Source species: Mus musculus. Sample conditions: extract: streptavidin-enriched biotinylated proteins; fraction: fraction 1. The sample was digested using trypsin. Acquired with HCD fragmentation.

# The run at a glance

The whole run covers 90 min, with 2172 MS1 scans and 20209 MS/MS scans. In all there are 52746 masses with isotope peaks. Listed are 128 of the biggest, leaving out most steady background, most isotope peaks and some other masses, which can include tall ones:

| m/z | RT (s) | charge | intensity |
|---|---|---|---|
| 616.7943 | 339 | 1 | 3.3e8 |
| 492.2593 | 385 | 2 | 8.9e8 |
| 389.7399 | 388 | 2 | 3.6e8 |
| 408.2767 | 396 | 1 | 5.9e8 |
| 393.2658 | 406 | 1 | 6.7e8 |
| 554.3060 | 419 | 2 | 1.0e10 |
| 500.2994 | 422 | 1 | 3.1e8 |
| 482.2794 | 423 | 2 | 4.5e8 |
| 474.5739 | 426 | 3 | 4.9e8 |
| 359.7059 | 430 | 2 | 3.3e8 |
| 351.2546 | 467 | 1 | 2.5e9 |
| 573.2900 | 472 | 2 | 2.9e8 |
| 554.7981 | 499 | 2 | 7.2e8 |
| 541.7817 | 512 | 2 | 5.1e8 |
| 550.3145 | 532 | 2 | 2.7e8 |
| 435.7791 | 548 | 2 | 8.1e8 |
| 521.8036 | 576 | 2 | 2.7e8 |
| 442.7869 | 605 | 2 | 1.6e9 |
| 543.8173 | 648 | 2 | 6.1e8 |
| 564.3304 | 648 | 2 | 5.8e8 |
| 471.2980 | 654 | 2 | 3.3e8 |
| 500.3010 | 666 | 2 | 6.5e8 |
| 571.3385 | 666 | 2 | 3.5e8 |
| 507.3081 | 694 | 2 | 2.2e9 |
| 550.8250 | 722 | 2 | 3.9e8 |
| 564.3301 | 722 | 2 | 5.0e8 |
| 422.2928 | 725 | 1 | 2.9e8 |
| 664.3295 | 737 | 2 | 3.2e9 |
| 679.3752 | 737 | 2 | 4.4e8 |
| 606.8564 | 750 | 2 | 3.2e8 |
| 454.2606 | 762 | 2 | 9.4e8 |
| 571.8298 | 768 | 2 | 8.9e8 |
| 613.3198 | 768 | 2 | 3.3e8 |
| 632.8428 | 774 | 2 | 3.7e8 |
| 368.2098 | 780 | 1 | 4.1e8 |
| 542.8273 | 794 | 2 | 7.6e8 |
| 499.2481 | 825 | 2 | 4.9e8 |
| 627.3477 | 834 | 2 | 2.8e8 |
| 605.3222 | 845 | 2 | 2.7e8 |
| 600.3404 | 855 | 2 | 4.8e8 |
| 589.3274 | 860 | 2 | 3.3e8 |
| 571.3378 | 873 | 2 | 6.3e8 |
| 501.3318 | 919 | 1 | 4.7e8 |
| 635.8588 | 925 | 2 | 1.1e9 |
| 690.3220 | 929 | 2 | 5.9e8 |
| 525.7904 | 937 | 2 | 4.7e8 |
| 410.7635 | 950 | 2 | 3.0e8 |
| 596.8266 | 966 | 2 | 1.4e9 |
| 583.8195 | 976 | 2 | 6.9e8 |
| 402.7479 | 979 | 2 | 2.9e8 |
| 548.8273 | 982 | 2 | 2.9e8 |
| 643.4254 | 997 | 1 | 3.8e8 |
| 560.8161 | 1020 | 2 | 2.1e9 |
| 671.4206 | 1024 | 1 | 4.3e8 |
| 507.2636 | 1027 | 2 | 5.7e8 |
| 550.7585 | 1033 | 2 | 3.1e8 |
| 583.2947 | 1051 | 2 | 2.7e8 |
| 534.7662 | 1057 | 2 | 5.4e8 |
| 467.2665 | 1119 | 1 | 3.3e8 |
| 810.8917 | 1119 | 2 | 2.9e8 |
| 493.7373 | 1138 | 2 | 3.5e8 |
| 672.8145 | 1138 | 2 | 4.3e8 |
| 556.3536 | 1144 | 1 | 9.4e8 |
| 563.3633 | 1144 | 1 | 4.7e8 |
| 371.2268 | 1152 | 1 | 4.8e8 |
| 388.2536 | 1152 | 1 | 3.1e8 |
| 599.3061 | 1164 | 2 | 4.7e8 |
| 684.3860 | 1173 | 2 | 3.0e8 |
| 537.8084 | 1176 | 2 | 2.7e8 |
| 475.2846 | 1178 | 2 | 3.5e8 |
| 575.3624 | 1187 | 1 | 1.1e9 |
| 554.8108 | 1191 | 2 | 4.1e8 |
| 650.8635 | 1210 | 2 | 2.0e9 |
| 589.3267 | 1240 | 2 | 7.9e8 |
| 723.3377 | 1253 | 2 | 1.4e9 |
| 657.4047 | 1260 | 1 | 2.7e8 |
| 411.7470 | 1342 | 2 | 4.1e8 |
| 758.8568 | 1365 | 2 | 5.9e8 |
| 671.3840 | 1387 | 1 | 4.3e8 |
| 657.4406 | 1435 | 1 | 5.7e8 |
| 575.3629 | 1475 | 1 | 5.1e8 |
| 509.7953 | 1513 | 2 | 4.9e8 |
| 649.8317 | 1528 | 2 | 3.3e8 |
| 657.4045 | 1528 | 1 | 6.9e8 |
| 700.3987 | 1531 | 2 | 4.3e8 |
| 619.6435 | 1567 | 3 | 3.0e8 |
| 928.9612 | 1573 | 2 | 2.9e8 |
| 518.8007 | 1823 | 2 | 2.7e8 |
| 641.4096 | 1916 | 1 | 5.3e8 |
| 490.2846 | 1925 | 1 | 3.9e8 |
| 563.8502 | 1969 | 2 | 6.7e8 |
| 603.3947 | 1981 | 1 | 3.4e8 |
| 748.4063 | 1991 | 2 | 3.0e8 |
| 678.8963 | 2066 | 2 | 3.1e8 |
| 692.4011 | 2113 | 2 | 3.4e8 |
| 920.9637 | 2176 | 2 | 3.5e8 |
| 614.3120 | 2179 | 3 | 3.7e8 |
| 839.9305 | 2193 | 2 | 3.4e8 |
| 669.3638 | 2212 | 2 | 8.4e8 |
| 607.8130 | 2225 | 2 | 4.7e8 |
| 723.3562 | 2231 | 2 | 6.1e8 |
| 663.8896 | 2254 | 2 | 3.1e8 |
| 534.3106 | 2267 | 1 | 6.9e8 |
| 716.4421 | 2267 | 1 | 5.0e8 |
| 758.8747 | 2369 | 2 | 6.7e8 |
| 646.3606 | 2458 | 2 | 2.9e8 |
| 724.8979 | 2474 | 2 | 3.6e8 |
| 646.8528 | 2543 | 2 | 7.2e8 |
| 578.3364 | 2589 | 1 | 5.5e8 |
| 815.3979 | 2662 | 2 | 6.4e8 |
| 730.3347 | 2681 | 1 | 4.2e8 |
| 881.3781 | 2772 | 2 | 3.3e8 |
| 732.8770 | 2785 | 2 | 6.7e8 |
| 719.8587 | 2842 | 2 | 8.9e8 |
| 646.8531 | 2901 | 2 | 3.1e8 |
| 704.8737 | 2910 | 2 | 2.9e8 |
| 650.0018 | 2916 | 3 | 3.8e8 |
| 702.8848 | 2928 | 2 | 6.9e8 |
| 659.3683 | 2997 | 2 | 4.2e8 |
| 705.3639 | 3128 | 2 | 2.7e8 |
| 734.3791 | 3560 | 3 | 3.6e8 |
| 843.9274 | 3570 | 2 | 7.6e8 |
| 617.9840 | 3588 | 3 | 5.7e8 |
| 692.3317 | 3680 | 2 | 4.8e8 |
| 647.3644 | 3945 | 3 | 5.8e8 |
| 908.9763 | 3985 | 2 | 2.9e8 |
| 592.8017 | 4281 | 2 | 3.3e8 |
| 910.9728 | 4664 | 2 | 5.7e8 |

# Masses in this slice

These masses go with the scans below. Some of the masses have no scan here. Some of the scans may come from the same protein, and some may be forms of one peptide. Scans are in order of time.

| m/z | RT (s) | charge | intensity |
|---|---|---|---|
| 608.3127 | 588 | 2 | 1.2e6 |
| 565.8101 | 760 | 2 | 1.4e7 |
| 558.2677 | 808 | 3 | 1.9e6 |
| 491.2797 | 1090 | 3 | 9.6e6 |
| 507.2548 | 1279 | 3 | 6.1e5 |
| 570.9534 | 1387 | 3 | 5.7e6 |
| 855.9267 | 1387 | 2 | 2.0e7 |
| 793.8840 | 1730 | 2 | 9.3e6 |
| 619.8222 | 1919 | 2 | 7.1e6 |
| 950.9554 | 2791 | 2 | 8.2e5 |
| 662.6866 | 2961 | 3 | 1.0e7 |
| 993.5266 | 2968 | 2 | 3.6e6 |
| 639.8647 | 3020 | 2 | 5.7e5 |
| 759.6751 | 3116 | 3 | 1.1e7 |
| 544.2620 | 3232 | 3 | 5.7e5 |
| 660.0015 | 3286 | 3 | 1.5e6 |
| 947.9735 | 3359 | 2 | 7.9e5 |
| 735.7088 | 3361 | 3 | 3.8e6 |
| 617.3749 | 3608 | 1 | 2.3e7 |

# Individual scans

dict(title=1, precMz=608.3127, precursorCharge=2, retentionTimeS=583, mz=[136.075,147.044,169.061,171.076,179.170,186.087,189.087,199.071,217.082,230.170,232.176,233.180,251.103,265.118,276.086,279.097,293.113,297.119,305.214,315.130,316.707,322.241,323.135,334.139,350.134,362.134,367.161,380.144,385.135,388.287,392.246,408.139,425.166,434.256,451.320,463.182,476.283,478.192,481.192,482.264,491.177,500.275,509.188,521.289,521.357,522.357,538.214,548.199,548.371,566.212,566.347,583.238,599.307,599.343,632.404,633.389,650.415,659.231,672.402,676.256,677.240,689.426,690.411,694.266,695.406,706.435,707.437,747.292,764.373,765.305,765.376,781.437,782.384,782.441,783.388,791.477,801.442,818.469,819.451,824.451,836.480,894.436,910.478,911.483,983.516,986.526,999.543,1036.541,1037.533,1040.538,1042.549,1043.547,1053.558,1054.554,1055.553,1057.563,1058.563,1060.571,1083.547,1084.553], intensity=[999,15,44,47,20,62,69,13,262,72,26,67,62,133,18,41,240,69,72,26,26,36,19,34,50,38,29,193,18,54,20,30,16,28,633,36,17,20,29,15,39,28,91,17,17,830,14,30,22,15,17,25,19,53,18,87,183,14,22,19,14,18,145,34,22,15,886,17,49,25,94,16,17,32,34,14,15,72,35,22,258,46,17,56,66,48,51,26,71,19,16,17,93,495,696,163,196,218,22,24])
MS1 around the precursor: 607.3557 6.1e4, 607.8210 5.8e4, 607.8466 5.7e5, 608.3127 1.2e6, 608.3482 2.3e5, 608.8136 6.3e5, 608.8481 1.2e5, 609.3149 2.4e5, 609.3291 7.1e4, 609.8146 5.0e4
Peak identities:
- y1, 451.320
- y2, 522.357
- y3, 650.415
- y4, 707.437
- y5, 836.480
- y6, 999.543
- y6++, 500.275
- b2, 217.082
- b3, 380.144
- b4, 509.188
- b5, 566.212
- b6, 694.266
- b7, 765.305
- y3-H2O, 632.404
- y3-NH3, 633.389
- y4-H2O, 689.426
- y4-NH3, 690.411
- y5-H2O, 818.469
- y5-NH3, 819.451
- b2-H2O, 199.071
- b3-H2O, 362.134
- b4-H2O, 491.177
- b5-H2O, 548.199
- b6-H2O, 676.256
- b6-NH3, 677.240
- b7-H2O, 747.292
- a2, 189.087
- a4, 481.192
- a5, 538.214
- precursor-H2O++, 599.307
- int. GQ, 186.087
- int. DY-CO, 251.103
- int. YE-CO, 265.118
- int. DY, 279.097
- int. YE, 293.113
- int. EGQ-H2O, 297.119
- int. EGQ, 315.130
- int. YEG, 350.134
- int. DYE, 408.139
- int. YEGQ, 478.192
- immonium Y, 136.075
- whole tag, 305.214
Putative peptide: TDYEGQAK(tmtpro) [99%]

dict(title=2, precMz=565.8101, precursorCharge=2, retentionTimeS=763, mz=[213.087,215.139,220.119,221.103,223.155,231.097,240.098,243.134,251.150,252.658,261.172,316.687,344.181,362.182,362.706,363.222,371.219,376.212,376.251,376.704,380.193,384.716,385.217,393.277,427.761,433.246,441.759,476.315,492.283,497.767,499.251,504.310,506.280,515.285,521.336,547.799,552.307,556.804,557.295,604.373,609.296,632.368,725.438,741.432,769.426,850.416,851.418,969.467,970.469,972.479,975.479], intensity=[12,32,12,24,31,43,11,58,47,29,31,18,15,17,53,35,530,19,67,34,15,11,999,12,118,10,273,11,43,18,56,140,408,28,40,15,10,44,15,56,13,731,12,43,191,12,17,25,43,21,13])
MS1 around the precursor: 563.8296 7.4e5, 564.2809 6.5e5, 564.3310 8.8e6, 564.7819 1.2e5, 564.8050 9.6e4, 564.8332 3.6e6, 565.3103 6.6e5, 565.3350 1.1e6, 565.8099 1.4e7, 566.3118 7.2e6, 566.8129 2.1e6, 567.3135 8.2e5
Peak identities:
- y4, 499.251
- b1, 376.251
- b2, 504.310
- b3, 632.368
- b4, 769.426
- b4++, 385.217
- b5++, 441.759
- b6++, 506.280
- y2-H2O, 231.097
- y3-H2O, 344.181
- y5-H2O, 609.296
- b4-H2O++, 376.212
- b4-NH3++, 376.704
- b5-NH3++, 433.246
- b6-NH3++, 497.767
- a2, 476.315
- a3, 604.373
- a4, 741.432
- precursor-H2O++, 556.804
- precursor-NH3++, 557.295
- int. IE-CO, 215.139
- int. HI-CO, 223.155
- int. IE, 243.134
- int. HI, 251.150
- int. HIE-H2O, 362.182
- int. HIE, 380.193
Putative peptide: (tmtpro)-AQQHIET [99%]

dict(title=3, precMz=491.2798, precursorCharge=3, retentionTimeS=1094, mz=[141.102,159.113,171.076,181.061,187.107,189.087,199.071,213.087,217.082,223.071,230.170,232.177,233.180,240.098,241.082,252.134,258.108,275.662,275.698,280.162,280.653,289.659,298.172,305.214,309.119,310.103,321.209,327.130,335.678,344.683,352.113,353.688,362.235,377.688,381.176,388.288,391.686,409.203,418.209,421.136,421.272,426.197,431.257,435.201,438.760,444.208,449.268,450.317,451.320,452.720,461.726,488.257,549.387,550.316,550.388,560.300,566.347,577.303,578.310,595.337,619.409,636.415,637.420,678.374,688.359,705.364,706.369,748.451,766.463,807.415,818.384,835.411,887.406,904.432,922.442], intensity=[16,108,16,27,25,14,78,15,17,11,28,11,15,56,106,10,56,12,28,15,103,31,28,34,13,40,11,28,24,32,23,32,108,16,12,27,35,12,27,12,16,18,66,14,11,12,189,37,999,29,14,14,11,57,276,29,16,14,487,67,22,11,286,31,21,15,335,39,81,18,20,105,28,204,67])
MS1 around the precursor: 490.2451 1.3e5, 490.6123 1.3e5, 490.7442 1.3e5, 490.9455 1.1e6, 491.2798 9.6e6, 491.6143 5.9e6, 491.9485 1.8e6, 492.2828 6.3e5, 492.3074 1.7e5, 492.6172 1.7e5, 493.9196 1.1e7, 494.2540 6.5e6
Peak identities:
- y1, 451.320
- y2, 550.388
- y2++, 275.698
- y3, 637.420
- y4, 766.463
- b1, 362.235
- b2, 449.268
- b3, 578.310
- b4, 706.369
- b5, 835.411
- b6, 922.442
- y3-H2O, 619.409
- y4-H2O, 748.451
- y5-H2O++, 438.760
- b2-H2O, 431.257
- b3-H2O, 560.300
- b4-H2O, 688.359
- b5-NH3, 818.384
- b6-H2O, 904.432
- a2, 421.272
- a3, 550.316
- a4, 678.374
- a5, 807.415
- int. SV-CO, 159.113
- int. SV, 187.107
- int. SE-CO, 189.087
- int. SE-H2O, 199.071
- int. SE, 217.082
- int. EQ-H2O, 240.098
- int. EQ, 258.108
- int. QESV, 444.208
- whole tag, 305.214
Putative peptide: (tmtpro)-GSEQESVK(tmtpro) [99%]

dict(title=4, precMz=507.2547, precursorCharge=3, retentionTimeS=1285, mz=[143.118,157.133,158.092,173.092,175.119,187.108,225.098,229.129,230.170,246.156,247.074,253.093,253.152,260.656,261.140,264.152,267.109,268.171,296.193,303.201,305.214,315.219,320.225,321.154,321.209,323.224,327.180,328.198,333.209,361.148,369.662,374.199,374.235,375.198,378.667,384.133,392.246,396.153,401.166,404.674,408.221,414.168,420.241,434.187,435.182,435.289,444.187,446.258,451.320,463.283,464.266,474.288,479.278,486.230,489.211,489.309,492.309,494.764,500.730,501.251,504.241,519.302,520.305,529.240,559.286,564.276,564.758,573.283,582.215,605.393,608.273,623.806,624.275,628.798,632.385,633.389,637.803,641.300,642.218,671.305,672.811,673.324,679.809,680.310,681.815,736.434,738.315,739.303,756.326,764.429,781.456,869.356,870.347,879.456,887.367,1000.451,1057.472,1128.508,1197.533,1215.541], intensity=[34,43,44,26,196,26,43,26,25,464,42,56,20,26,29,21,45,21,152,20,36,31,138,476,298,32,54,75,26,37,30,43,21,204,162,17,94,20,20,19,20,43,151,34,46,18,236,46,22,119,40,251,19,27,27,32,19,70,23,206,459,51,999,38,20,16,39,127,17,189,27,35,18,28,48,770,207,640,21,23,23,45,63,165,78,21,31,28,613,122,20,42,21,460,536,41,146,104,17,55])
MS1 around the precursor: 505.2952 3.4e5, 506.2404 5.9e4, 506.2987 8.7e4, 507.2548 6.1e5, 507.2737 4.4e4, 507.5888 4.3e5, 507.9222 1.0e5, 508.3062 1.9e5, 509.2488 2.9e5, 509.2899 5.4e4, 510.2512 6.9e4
Peak identities:
- y1, 175.119
- y2, 246.156
- y3, 375.198
- y4, 504.241
- y5, 641.300
- y5++, 321.154
- y6, 756.326
- y6++, 378.667
- y7, 887.367
- y7++, 444.187
- y8, 1000.451
- y8++, 500.730
- y9, 1057.472
- y9++, 529.240
- y10, 1128.508
- y10++, 564.758
- b1, 392.246
- b2, 463.283
- b3, 520.305
- b4, 633.389
- b5, 764.429
- b6, 879.456
- b8++, 573.283
- b9++, 637.803
- b10++, 673.324
- y1-NH3, 158.092
- y2-NH3, 229.129
- y4-H2O, 486.230
- y5-NH3, 624.275
- y6-H2O, 738.315
- y6-NH3, 739.303
- y6-H2O++, 369.662
- y7-H2O, 869.356
- y7-NH3, 870.347
- y7-H2O++, 435.182
- b8-H2O++, 564.276
- b9-H2O++, 628.798
- a2, 435.289
- a3, 492.309
- a4, 605.393
- a5, 736.434
- precursor-H2O+++, 501.251
- int. DH-CO, 225.098
- int. MD, 247.074
- int. DH, 253.093
- int. HE, 267.109
- int. MDH, 384.133
- int. HEE, 396.153
- whole tag, 305.214
Putative peptide: (tmtpro)-SAGIMDHEEAR [99%]

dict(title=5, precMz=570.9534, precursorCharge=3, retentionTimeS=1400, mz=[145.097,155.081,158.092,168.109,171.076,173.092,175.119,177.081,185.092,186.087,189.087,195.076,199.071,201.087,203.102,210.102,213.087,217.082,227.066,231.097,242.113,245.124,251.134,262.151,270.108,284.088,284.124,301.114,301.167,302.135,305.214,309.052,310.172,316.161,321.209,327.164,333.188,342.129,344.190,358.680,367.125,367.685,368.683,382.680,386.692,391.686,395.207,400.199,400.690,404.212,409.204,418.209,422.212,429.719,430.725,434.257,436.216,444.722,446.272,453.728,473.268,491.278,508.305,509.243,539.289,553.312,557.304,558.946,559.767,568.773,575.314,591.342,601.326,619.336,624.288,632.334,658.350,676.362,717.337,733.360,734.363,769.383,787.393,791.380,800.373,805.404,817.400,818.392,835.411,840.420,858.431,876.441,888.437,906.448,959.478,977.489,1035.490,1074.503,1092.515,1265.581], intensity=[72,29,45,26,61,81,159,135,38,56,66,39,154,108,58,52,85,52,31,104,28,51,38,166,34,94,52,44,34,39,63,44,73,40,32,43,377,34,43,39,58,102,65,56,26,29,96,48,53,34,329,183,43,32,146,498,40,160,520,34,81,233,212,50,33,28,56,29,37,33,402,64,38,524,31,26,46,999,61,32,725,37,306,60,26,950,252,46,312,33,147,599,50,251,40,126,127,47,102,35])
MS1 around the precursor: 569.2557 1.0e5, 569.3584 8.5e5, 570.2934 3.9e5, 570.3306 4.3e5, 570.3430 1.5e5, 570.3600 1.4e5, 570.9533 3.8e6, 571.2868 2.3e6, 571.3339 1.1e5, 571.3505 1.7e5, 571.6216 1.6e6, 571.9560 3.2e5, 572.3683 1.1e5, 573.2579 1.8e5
Peak identities:
- y1, 175.119
- y2, 262.151
- y3, 333.188
- y4, 446.272
- y5, 575.314
- y6, 676.362
- y7, 805.404
- y8, 876.441
- y9, 977.489
- y10, 1092.515
- b1, 434.257
- b2, 491.278
- b3, 619.336
- b4, 734.363
- b5, 835.411
- b6, 906.448
- b7, 1035.490
- b9, 1265.581
- y1-NH3, 158.092
- y2-NH3, 245.124
- y3-NH3, 316.161
- y5-H2O, 557.304
- y6-H2O, 658.350
- y7-H2O, 787.393
- y8-H2O, 858.431
- y8-H2O++, 429.719
- y9-H2O, 959.478
- y10-H2O, 1074.503
- b2-H2O, 473.268
- b3-H2O, 601.326
- b4-NH3, 717.337
- b5-H2O, 817.400
- b5-NH3, 818.392
- b6-H2O, 888.437
- a3, 591.342
- int. TA-CO, 145.097
- int. TA-H2O, 155.081
- int. TA, 173.092
- int. GQ, 186.087
- int. DT-CO, 189.087
- int. DT-H2O, 199.071
- int. AE, 201.087
- int. ET-CO, 203.102
- int. ET-H2O, 213.087
- int. DT, 217.082
- int. ET, 231.097
- int. TAE-H2O, 284.124
- int. GQD, 301.114
- int. TAE, 302.135
- whole tag, 305.214
Putative peptide: (tmtpro)-EGQDTAETEIASR [99%]

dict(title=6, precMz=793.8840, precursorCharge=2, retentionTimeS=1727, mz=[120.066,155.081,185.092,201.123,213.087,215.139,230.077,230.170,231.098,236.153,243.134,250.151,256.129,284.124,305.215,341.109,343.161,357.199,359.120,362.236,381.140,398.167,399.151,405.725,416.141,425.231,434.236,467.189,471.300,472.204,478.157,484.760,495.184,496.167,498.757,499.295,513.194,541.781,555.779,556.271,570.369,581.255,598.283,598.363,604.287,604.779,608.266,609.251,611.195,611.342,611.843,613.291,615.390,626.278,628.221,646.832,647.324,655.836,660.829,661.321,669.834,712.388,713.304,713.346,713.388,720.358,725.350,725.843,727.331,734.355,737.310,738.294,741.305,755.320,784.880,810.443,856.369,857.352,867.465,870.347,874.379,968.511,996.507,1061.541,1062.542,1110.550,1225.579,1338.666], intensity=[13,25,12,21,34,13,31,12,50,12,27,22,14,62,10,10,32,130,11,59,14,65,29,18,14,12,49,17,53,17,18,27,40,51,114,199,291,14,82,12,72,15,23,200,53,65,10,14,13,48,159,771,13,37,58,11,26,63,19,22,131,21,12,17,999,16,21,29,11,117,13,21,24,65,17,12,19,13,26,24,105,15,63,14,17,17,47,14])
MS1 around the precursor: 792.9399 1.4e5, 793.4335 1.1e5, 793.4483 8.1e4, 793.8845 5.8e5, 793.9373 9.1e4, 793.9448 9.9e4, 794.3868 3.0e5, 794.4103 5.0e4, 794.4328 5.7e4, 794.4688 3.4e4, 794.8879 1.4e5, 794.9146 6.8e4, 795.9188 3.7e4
Peak identities:
- y1, 120.066
- y8, 874.379
- b1, 362.236
- b2, 499.295
- b3, 598.363
- b4, 713.388
- b5, 810.443
- b6, 867.465
- b6++, 434.236
- b7, 996.507
- b7++, 498.757
- b8, 1110.550
- b8++, 555.779
- b9, 1225.579
- b9++, 613.291
- b10, 1338.666
- b10++, 669.834
- b11++, 734.355
- y2-H2O, 231.098
- y8-H2O, 856.369
- y8-NH3, 857.352
- b6-H2O++, 425.231
- b9-H2O++, 604.287
- b9-NH3++, 604.779
- b10-H2O++, 660.829
- b10-NH3++, 661.321
- b11-H2O++, 725.350
- b11-NH3++, 725.843
- a2, 471.300
- a3, 570.369
- a7, 968.511
- precursor-H2O++, 784.880
- int. PG, 155.081
- int. DP-CO, 185.092
- int. DP, 213.087
- int. LE-CO, 215.139
- int. ND, 230.077
- int. LE, 243.134
- int. PGE, 284.124
- int. END-H2O, 341.109
- int. NDL, 343.161
- int. END, 359.120
- int. PGEN, 398.167
- int. DPGE, 399.151
- int. GEND, 416.141
- int. ENDL, 472.204
- int. PGEND, 513.194
- int. PGENDL, 626.278
- whole tag, 305.215
Putative peptide: (tmtpro)-GHVDPGENDLET [99%]

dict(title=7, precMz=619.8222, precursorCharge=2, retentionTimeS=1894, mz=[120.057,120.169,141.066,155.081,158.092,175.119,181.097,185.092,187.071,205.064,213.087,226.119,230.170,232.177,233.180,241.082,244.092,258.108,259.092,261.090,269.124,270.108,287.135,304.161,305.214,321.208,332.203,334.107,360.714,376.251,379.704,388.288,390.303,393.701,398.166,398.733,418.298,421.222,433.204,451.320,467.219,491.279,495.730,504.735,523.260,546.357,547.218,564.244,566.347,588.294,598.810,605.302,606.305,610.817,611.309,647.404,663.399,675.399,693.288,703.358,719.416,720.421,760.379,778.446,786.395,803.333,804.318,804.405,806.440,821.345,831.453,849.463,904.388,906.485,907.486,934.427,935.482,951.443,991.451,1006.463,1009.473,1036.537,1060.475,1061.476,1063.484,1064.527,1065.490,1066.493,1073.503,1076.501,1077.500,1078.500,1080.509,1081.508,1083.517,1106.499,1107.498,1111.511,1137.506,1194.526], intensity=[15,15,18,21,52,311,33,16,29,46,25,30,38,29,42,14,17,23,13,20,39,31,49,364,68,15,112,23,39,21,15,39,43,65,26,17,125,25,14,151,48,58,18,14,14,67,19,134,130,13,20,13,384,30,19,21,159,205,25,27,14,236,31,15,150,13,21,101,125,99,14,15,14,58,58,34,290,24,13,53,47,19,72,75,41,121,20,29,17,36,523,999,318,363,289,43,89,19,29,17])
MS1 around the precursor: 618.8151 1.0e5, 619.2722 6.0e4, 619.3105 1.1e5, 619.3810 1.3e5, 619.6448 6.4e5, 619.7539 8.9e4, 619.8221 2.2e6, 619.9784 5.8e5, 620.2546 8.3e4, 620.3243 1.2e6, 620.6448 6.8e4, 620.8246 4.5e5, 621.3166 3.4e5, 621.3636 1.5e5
Peak identities:
- y1, 175.119
- y2, 304.161
- y3, 433.204
- y4, 564.244
- y5, 693.288
- y6, 821.345
- b1, 418.298
- b2, 546.357
- b3, 675.399
- b4, 806.440
- b5, 935.482
- b6, 1064.527
- y1-NH3, 158.092
- y2-NH3, 287.135
- y4-NH3, 547.218
- y6-H2O, 803.333
- y6-NH3, 804.318
- a1, 390.303
- a3, 647.404
- a4, 778.446
- a5, 907.486
- a6, 1036.537
- precursor-H2O++, 610.817
- precursor-NH3++, 611.309
- whole tag, 305.214
Putative peptide: (tmtpro)-IQEMEER [99%]

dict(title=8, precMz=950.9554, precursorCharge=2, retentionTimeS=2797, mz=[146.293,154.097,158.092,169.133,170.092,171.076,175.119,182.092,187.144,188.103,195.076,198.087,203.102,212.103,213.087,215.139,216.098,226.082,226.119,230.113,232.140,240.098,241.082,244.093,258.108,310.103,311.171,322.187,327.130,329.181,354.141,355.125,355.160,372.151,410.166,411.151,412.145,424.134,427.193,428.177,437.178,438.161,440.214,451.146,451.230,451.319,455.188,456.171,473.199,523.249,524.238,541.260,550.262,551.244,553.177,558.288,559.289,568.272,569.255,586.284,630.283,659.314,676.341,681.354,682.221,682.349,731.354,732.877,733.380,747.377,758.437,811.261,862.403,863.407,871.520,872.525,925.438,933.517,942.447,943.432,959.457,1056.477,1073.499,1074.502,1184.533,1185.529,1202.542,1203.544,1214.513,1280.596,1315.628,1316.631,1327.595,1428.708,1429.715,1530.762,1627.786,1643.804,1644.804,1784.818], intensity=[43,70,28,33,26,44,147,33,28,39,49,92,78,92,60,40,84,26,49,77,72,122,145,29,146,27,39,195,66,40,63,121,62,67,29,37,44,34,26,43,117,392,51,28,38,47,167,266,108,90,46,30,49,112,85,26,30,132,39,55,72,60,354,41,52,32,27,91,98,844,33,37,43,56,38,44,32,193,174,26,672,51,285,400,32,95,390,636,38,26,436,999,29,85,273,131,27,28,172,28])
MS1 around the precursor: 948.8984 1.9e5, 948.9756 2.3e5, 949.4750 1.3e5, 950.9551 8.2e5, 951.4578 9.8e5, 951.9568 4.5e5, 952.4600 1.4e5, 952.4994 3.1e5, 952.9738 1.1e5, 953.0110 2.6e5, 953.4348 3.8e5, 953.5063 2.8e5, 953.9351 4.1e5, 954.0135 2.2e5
Peak identities:
- y1, 175.119
- y2, 322.187
- y3, 451.230
- y5, 676.341
- y6, 747.377
- y7, 862.403
- y8, 959.457
- y9, 1073.499
- y10, 1202.542
- y11, 1315.628
- y12, 1428.708
- y14, 1643.804
- b2, 258.108
- b3, 372.151
- b4, 473.199
- b5, 586.284
- b8, 942.447
- y1-NH3, 158.092
- y5-NH3, 659.314
- y9-NH3, 1056.477
- y10-H2O, 1184.533
- b2-H2O, 240.098
- b2-NH3, 241.082
- b3-H2O, 354.141
- b3-NH3, 355.125
- b4-H2O, 455.188
- b4-NH3, 456.171
- b5-H2O, 568.272
- b5-NH3, 569.255
- b6-H2O, 681.354
- a2, 230.113
- a5, 558.288
- int. TI-CO, 187.144
- int. NT-CO, 188.103
- int. NT-H2O, 198.087
- int. NP, 212.103
- int. PD, 213.087
- int. TI, 215.139
- int. NT, 216.098
- int. EN-H2O, 226.082
- int. PQ, 226.119
- int. EN, 244.093
- int. NTI-H2O, 311.171
- int. NPD, 327.130
- int. NTI, 329.181
- int. PQE, 355.160
Putative peptide: QENTIIENPDAPQEFR [99%]

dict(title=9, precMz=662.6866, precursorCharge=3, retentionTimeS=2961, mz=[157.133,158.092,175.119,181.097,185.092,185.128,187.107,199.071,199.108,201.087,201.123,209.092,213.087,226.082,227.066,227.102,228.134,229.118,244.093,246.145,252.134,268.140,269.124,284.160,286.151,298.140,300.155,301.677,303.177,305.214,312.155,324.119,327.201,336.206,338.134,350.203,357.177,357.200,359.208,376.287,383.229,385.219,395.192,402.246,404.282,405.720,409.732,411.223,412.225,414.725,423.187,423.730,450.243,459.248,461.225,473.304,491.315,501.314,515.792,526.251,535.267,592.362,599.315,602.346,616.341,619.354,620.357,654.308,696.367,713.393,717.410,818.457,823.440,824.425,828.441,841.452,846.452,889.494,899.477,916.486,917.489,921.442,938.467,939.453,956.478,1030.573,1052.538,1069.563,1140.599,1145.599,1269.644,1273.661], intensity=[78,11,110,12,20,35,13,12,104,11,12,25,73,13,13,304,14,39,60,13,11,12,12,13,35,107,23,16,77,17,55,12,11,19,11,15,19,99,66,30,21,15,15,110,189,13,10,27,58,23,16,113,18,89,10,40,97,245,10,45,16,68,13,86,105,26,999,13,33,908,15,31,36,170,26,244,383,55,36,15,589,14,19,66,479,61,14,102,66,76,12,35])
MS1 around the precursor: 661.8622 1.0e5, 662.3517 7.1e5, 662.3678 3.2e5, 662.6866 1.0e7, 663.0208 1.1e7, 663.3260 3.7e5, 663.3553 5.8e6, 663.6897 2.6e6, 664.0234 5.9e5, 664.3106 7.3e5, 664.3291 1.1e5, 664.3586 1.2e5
Peak identities:
- y1, 175.119
- y2, 303.177
- y3, 402.246
- y4, 501.314
- y5, 616.341
- y6, 713.393
- y6++, 357.200
- y7, 841.452
- y8, 956.478
- y9, 1069.563
- y10, 1140.599
- y11, 1269.644
- b1, 404.282
- b2, 491.315
- b3, 620.357
- b4, 717.410
- b5, 846.452
- b6, 917.489
- b7, 1030.573
- b8, 1145.599
- b9, 1273.661
- y1-NH3, 158.092
- y2-NH3, 286.151
- y3-NH3, 385.219
- y5-NH3, 599.315
- y6-NH3, 696.367
- y7-H2O, 823.440
- y7-NH3, 824.425
- y7-H2O++, 412.225
- y8-H2O, 938.467
- y8-NH3, 939.453
- y9-NH3, 1052.538
- b2-H2O, 473.304
- b3-H2O, 602.346
- b5-H2O, 828.441
- b6-H2O, 899.477
- a1, 376.287
- a3, 592.362
- a5, 818.457
- a6, 889.494
- int. AI-CO, 157.133
- int. PD-CO, 185.092
- int. AI, 185.128
- int. EP-CO, 199.108
- int. EA, 201.087
- int. ID-CO, 201.123
- int. EP-H2O, 209.092
- int. PD, 213.087
- int. EP, 227.102
- int. VQ, 228.134
- int. ID, 229.118
- int. DQ, 244.093
- int. PEA, 298.140
- int. AID, 300.155
- int. PDV, 312.155
- int. VVQ, 327.201
- int. IDQ, 357.177
- int. PEAI, 411.223
- int. PEAID, 526.251
- int. PEAIDQ, 654.308
- whole tag, 305.214
Putative peptide: (tmtpro)-VSEPEAIDQPDVVQR [99%]

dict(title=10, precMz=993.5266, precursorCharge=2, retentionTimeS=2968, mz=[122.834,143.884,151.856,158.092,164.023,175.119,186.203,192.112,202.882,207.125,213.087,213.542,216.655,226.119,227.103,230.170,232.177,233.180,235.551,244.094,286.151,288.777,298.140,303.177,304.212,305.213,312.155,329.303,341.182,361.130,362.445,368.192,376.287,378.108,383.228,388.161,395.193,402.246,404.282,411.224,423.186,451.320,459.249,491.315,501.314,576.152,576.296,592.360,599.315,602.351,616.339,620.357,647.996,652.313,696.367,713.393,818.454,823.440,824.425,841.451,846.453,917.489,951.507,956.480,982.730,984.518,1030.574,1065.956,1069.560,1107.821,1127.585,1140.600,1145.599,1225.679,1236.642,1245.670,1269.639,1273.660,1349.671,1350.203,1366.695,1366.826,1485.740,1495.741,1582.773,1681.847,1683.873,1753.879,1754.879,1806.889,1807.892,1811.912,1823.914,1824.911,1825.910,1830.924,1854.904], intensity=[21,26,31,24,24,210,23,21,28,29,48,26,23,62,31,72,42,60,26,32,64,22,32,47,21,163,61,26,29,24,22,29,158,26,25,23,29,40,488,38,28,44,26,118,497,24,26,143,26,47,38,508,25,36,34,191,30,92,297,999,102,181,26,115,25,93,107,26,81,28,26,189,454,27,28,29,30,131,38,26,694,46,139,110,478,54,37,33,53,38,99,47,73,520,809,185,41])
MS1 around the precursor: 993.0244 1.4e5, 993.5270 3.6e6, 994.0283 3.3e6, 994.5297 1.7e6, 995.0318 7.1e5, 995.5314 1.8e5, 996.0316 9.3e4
Same neutral mass as scan 9, in a different charge state and at about the same time. Recurring here: scan 9's y4, y5, y6, y7, y8, y9, y10 and y11.
Peak identities:
- y1, 175.119
- y2, 303.177
- y3, 402.246
- y4, 501.314
- y5, 616.339
- y6, 713.393
- y7, 841.451
- y8, 956.480
- y9, 1069.560
- y10, 1140.600
- y11, 1269.639
- y12, 1366.695
- y13, 1495.741
- y14, 1582.773
- b1, 404.282
- b2, 491.315
- b3, 620.357
- b5, 846.453
- b6, 917.489
- b7, 1030.574
- b8, 1145.599
- b9, 1273.660
- b11, 1485.740
- b13, 1683.873
- y1-NH3, 158.092
- y2-NH3, 286.151
- y5-NH3, 599.315
- y6-NH3, 696.367
- y7-H2O, 823.440
- y7-NH3, 824.425
- y12-NH3, 1349.671
- b3-H2O, 602.351
- b8-H2O, 1127.585
- a1, 376.287
- a3, 592.360
- a5, 818.454
- a9, 1245.670
- precursor-H2O++, 984.518
- int. PD, 213.087
- int. QP, 226.119
- int. EP, 227.103
- int. DQ, 244.094
- int. PEA, 298.140
- int. PDV, 312.155
- int. PEAI, 411.224
- whole tag, 305.213
Putative peptide: (tmtpro)-VSEPEAIDQPDVVQR [99%]

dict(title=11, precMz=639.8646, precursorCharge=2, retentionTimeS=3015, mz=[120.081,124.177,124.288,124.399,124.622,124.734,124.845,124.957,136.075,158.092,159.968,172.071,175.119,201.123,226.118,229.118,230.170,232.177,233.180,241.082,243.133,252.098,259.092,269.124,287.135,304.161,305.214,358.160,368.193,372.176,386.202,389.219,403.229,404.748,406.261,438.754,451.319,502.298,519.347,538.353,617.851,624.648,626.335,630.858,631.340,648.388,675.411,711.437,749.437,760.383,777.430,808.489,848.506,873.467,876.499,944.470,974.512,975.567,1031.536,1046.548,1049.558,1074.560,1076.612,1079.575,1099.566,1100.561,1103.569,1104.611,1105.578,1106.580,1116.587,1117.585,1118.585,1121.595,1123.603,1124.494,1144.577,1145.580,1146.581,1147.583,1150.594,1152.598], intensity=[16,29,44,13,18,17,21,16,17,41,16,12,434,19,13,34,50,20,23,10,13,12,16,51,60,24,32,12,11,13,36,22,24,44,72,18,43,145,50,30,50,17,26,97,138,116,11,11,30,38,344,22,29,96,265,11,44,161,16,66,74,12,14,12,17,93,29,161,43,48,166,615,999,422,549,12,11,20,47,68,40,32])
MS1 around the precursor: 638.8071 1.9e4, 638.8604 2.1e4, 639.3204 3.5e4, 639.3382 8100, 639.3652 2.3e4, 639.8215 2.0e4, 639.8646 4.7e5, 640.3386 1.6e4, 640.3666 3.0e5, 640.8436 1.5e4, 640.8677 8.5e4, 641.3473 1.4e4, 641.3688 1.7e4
Peak identities:
- y1, 175.119
- y2, 304.161
- y3, 403.229
- y4, 502.298
- y5, 631.340
- y6, 760.383
- y7, 873.467
- b1, 406.261
- b2, 519.347
- b3, 648.388
- b4, 777.430
- b5, 876.499
- b6, 975.567
- b7, 1104.611
- y1-NH3, 158.092
- y2-NH3, 287.135
- y3-NH3, 386.202
- a4, 749.437
- a5, 848.506
- a7, 1076.612
- precursor-H2O++, 630.858
- int. EEV, 358.160
- int. LEE, 372.176
- whole tag, 305.214
Putative peptide: (tmtpro)-TLEEVVER [99%]

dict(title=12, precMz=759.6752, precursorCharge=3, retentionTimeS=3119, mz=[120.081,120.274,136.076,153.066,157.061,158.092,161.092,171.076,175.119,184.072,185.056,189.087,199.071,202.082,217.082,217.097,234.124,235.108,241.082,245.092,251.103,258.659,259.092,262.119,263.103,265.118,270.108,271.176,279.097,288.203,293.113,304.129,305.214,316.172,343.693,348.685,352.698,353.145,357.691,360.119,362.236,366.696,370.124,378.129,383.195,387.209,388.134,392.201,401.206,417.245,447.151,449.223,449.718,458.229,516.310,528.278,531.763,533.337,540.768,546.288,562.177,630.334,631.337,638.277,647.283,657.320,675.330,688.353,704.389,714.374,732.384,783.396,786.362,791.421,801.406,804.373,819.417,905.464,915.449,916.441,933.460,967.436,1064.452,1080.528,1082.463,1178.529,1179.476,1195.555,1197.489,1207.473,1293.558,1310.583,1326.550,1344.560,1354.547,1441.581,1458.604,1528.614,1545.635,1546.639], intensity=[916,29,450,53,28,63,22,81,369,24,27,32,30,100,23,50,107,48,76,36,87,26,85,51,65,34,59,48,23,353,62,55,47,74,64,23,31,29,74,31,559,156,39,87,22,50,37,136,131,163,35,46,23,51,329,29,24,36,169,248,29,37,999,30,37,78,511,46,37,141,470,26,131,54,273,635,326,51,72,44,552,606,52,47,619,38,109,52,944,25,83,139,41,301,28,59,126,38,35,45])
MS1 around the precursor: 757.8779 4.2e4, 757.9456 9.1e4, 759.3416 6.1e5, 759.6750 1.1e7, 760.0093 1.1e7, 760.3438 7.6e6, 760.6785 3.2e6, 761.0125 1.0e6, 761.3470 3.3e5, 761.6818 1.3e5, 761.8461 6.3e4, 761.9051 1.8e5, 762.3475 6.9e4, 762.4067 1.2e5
Peak identities:
- y1, 175.119
- y2, 288.203
- y3, 417.245
- y4, 546.288
- y5, 675.330
- y6, 804.373
- y7, 967.436
- y8, 1082.463
- y9, 1197.489
- y10, 1344.560
- y11, 1458.604
- y12, 1545.635
- b1, 362.236
- b3, 516.310
- b4, 631.337
- b5, 732.384
- b6, 819.417
- b7, 933.460
- b8, 1080.528
- b9, 1195.555
- b10, 1310.583
- y1-NH3, 158.092
- y2-NH3, 271.176
- y4-H2O, 528.278
- y5-H2O, 657.320
- y6-H2O, 786.362
- y8-H2O, 1064.452
- y9-H2O, 1179.476
- y10-H2O, 1326.550
- y11-NH3, 1441.581
- y12-NH3, 1528.614
- b5-H2O, 714.374
- b6-H2O, 801.406
- b7-H2O, 915.449
- b7-NH3, 916.441
- b9-NH3, 1178.529
- b10-NH3, 1293.558
- a5, 704.389
- a6, 791.421
- a7, 905.464
- int. TS-CO, 161.092
- int. TS-H2O, 171.076
- int. SN-H2O, 184.072
- int. TS, 189.087
- int. DT-H2O, 199.071
- int. SN, 202.082
- int. DT, 217.082
- int. NF-CO, 234.124
- int. FD-CO, 235.108
- int. EE-H2O, 241.082
- int. DY-CO, 251.103
- int. EE, 259.092
- int. NF, 262.119
- int. FD, 263.103
- int. YE-CO, 265.118
- int. PGD, 270.108
- int. DY, 279.097
- int. YE, 293.113
- int. EEE-H2O, 370.124
- int. FDD, 378.129
- int. EEE, 388.134
- immonium F, 120.081
- immonium Y, 136.076
- whole tag, 305.214
- y12 M+1, 1546.639
Putative peptide: (tmtpro)-GPGDTSNFDDYEEEEIR [99%]

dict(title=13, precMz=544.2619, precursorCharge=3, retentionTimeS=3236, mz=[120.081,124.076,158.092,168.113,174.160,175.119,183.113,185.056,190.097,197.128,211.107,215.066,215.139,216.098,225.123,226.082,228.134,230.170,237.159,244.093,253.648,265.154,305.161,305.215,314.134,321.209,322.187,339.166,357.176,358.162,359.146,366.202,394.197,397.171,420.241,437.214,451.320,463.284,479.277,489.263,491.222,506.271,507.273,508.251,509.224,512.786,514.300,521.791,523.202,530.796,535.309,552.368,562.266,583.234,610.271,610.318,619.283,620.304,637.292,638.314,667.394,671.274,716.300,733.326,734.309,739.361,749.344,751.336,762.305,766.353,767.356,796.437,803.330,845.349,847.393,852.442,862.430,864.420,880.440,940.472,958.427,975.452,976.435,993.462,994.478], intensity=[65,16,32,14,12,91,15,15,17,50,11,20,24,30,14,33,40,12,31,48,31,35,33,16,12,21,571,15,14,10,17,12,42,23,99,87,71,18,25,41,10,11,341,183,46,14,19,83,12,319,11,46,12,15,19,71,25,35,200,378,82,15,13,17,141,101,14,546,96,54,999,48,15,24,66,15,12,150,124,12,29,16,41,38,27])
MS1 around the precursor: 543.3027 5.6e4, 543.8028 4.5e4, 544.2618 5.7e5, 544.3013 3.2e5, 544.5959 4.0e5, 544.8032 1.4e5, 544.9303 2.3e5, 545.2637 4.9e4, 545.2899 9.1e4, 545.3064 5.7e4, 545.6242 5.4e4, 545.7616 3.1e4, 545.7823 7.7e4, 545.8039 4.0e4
Peak identities:
- y1, 175.119
- y2, 322.187
- y3, 437.214
- y4, 508.251
- y5, 637.292
- y6, 751.336
- y7, 864.420
- y8, 993.462
- b1, 420.241
- b2, 507.273
- b3, 638.314
- b4, 767.356
- b5, 880.440
- b6, 994.478
- y1-NH3, 158.092
- y2-NH3, 305.161
- y4-NH3, 491.222
- y5-H2O, 619.283
- y6-H2O, 733.326
- y6-NH3, 734.309
- y7-NH3, 847.393
- y8-H2O, 975.452
- y8-NH3, 976.435
- b2-H2O, 489.263
- b3-H2O, 620.304
- b4-H2O, 749.344
- b5-H2O, 862.430
- a2, 479.277
- a3, 610.318
- a4, 739.361
- a5, 852.442
- int. NE-CO, 216.098
- int. NE-H2O, 226.082
- int. IN, 228.134
- int. NE, 244.093
- int. EIN-H2O, 339.166
- int. EIN, 357.176
- immonium F, 120.081
- whole tag, 305.215
Putative peptide: (tmtpro)-DSMEINEADFR [99%]

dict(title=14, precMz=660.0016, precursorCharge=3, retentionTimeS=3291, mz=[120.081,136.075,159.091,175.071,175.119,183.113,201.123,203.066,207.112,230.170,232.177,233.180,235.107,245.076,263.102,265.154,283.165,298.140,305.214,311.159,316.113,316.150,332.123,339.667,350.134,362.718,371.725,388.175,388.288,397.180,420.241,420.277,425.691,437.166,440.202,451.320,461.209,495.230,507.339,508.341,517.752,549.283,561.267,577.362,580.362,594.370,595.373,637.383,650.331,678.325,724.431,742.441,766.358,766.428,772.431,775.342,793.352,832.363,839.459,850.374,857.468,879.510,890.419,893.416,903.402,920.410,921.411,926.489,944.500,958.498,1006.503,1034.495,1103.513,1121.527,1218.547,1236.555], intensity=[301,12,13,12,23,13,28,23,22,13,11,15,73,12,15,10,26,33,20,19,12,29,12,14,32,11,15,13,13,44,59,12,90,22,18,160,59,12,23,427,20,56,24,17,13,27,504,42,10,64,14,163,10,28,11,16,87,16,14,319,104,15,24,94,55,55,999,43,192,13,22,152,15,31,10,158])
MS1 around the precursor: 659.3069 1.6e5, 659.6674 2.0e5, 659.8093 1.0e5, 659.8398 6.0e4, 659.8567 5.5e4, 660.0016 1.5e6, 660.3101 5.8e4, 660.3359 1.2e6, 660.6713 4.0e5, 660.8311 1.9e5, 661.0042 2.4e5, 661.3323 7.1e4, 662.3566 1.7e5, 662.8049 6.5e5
Peak identities:
- y1, 451.320
- y2, 508.341
- y3, 595.373
- y4, 742.441
- y4++, 371.725
- y5, 857.468
- y6, 944.500
- b1, 420.241
- b2, 549.283
- b3, 678.325
- b4, 793.352
- b5, 850.374
- b6, 921.411
- b7, 1034.495
- b8, 1121.527
- b9, 1236.555
- y3-H2O, 577.362
- y4-H2O, 724.431
- y4-H2O++, 362.718
- y5-H2O, 839.459
- y6-H2O, 926.489
- b4-H2O, 775.342
- b5-H2O, 832.363
- b6-H2O, 903.402
- b8-H2O, 1103.513
- b9-H2O, 1218.547
- a3, 650.331
- a6, 893.416
- a7, 1006.503
- int. SD-CO, 175.071
- int. IS-H2O, 183.113
- int. IS, 201.123
- int. SD, 203.066
- int. FS-CO, 207.112
- int. FS, 235.107
- int. EN(deam), 245.076
- int. DF, 263.102
- int. ISD-H2O, 298.140
- int. ISD, 316.150
- int. SDF-H2O, 332.123
- int. SDF, 350.134
- int. SDFS, 437.166
- immonium F, 120.081
- whole tag, 305.214
Putative peptide: (tmtpro)-DEEN(deam)GAISDFSGK(tmtpro) [99%]

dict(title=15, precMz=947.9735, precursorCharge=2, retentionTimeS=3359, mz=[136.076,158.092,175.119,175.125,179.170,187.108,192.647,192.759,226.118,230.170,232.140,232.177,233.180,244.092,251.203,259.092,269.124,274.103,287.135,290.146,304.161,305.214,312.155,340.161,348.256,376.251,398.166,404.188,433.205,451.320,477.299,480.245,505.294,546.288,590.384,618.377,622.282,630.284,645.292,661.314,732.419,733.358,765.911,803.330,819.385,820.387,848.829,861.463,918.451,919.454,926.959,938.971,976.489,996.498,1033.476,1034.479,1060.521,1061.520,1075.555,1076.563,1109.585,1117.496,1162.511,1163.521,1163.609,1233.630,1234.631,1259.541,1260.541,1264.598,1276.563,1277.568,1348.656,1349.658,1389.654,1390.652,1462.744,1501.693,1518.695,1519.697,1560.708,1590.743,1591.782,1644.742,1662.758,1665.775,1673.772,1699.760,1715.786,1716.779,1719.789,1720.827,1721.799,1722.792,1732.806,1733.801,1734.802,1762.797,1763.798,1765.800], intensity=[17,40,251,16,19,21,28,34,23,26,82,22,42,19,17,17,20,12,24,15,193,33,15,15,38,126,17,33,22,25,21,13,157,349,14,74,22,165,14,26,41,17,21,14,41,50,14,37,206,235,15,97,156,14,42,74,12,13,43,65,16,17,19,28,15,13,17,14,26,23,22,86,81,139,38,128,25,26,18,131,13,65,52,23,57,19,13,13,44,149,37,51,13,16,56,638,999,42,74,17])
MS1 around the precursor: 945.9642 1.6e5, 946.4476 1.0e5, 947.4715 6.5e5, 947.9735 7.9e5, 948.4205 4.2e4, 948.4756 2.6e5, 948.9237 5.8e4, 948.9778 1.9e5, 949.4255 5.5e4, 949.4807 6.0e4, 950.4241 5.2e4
Peak identities:
- y1, 175.119
- y2, 304.161
- y3, 433.205
- y4, 546.288
- y5, 661.314
- y7, 819.385
- y8, 918.451
- y9, 1033.476
- y10, 1162.511
- y11, 1276.563
- y12, 1389.654
- y13, 1518.695
- b1, 376.251
- b2, 505.294
- b3, 618.377
- b4, 732.419
- b5, 861.463
- b6, 976.489
- b7, 1075.555
- b9, 1233.630
- b10, 1348.656
- y1-NH3, 158.092
- y2-NH3, 287.135
- y11-NH3, 1259.541
- a1, 348.256
- a2, 477.299
- a3, 590.384
- int. SAD, 274.103
- whole tag, 305.214
- y7 M+1, 820.387
- y8 M+1, 919.454
- y9 M+1, 1034.479
- b7 M+1, 1076.563
- y10 M+1, 1163.521
- b9 M+1, 1234.631
- y11-NH3 M+1, 1260.541
- y11 M+1, 1277.568
- b10 M+1, 1349.658
- y12 M+1, 1390.652
- y13 M+1, 1519.697
Putative peptide: (tmtpro)-AELNEDVSADLEER at M+1 [99%]

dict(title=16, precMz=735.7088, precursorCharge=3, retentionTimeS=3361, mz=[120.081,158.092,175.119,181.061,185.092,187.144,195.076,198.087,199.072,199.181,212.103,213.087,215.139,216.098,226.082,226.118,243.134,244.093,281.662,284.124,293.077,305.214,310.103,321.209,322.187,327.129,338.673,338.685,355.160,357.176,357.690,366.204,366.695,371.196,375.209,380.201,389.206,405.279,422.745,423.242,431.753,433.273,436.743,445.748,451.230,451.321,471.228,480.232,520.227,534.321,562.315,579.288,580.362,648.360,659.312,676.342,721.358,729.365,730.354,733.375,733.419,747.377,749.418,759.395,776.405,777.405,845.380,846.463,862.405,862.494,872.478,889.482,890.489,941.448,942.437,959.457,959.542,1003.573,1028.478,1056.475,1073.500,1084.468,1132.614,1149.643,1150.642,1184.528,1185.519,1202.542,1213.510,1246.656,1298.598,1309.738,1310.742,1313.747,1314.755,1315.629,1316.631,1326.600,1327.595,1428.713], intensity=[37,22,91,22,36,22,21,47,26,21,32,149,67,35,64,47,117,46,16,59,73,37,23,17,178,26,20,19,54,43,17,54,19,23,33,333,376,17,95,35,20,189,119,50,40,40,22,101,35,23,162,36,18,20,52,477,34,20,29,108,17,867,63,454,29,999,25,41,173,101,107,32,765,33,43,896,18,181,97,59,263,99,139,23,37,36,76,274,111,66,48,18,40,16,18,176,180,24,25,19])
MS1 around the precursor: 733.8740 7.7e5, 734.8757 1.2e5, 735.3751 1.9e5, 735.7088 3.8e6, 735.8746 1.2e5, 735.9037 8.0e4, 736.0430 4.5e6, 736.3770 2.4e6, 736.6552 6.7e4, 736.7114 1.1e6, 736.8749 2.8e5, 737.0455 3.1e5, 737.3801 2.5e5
Relative to scan 8, this peptide measures about 304.21 Da heavier. Recurring here: scan 8's y5, y6, y7, y8, y9, y10, y11 and y12. Moved by the same mass: scan 8's b2 to 562.315, b4 to 777.405, b5 to 890.489, b8 to 1246.656.
Peak identities:
- y1, 175.119
- y2, 322.187
- y3, 451.230
- y3++, 226.118
- y4, 579.288
- y5, 676.342
- y5++, 338.673
- y6, 747.377
- y7, 862.405
- y8, 959.457
- y8++, 480.232
- y9, 1073.500
- y10, 1202.542
- y11, 1315.629
- y12, 1428.713
- b1, 433.273
- b2, 562.315
- b4, 777.405
- b5, 890.489
- b6, 1003.573
- b7, 1132.614
- b8, 1246.656
- y1-NH3, 158.092
- y5-NH3, 659.312
- y6-H2O, 729.365
- y6-NH3, 730.354
- y7-NH3, 845.380
- y8-H2O, 941.448
- y8-NH3, 942.437
- y8-H2O++, 471.228
- y9-NH3, 1056.475
- y10-H2O, 1184.528
- y10-NH3, 1185.519
- y11-NH3, 1298.598
- b4-H2O, 759.395
- b5-H2O, 872.478
- a1, 405.279
- a2, 534.321
- a3, 648.360
- a5, 862.494
- int. PD-CO, 185.092
- int. TI-CO, 187.144
- int. NT-H2O, 198.087
- int. NP, 212.103
- int. PD, 213.087
- int. TI, 215.139
- int. NT, 216.098
- int. EN-H2O, 226.082
- int. IE, 243.134
- int. EN, 244.093
- int. PDA, 284.124
- int. NPD, 327.129
- int. PQE, 355.160
- int. IEN, 357.176
- immonium F, 120.081
- whole tag, 305.214
- y11 M+1, 1316.631
Putative peptide: (tmtpro)-QENTIIENPDAPQEFR [99%]

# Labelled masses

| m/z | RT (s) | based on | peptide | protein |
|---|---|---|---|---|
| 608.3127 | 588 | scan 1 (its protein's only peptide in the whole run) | TDYEGQAK(tmtpro) | Agk (rests on one peptide) |
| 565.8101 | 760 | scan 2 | (tmtpro)-AQQHIET | Fnbp1 |
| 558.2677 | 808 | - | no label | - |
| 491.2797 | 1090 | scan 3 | (tmtpro)-GSEQESVK(tmtpro) | Prkaca |
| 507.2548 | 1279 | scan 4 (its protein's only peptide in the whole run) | (tmtpro)-SAGIMDHEEAR | Rps15a (rests on one peptide) |
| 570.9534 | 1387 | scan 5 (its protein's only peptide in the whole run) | (tmtpro)-EGQDTAETEIASR | Ppp2r5c (rests on one peptide) |
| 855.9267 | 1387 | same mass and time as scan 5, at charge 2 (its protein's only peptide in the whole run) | (tmtpro)-EGQDTAETEIASR | Ppp2r5c (rests on one peptide) |
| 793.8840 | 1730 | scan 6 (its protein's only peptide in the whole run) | (tmtpro)-GHVDPGENDLET | Nudt2 (rests on one peptide) |
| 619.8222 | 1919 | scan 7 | (tmtpro)-IQEMEER | Fnbp1 (or a close relative) |
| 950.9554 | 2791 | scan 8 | QENTIIENPDAPQEFR | Arfgef3 |
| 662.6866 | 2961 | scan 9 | (tmtpro)-VSEPEAIDQPDVVQR | Arfgef3 |
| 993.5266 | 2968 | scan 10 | (tmtpro)-VSEPEAIDQPDVVQR | Arfgef3 |
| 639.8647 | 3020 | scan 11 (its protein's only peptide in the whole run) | (tmtpro)-TLEEVVER | Inf2 (rests on one peptide) |
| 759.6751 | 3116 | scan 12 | (tmtpro)-GPGDTSNFDDYEEEEIR | Prkaca |
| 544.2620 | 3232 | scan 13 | (tmtpro)-DSMEINEADFR | Arfgef3 |
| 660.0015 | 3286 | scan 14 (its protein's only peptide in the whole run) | (tmtpro)-DEEN(deam)GAISDFSGK(tmtpro) | Sacs (rests on one peptide) |
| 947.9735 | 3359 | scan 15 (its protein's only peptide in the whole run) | (tmtpro)-AELNEDVSADLEER at M+1 | Gemin5 (rests on one peptide) |
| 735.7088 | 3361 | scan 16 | (tmtpro)-QENTIIENPDAPQEFR | Arfgef3 |
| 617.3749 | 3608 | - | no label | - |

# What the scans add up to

- Scans 2 and 7: 2 peptides of Formin-binding protein 1 (Fnbp1, Q80TY0). These scans cover residues 123-129 and 216-222 of its 616 residues. 1 of the peptides could also come from a close relative.
- Scans 3 and 12: 2 peptides of cAMP-dependent protein kinase catalytic subunit alpha (Prkaca, P05132). These scans cover residues 10-17 and 321-337 of its 351 residues.
- Scans 8, 9, 10, 13 and 16: 3 peptides of Brefeldin A-inhibited guanine nucleotide-exchange protein 3 (Arfgef3, Q3UGY8). These scans cover residues 178-193, 470-480 and 547-561 of its 2170 residues.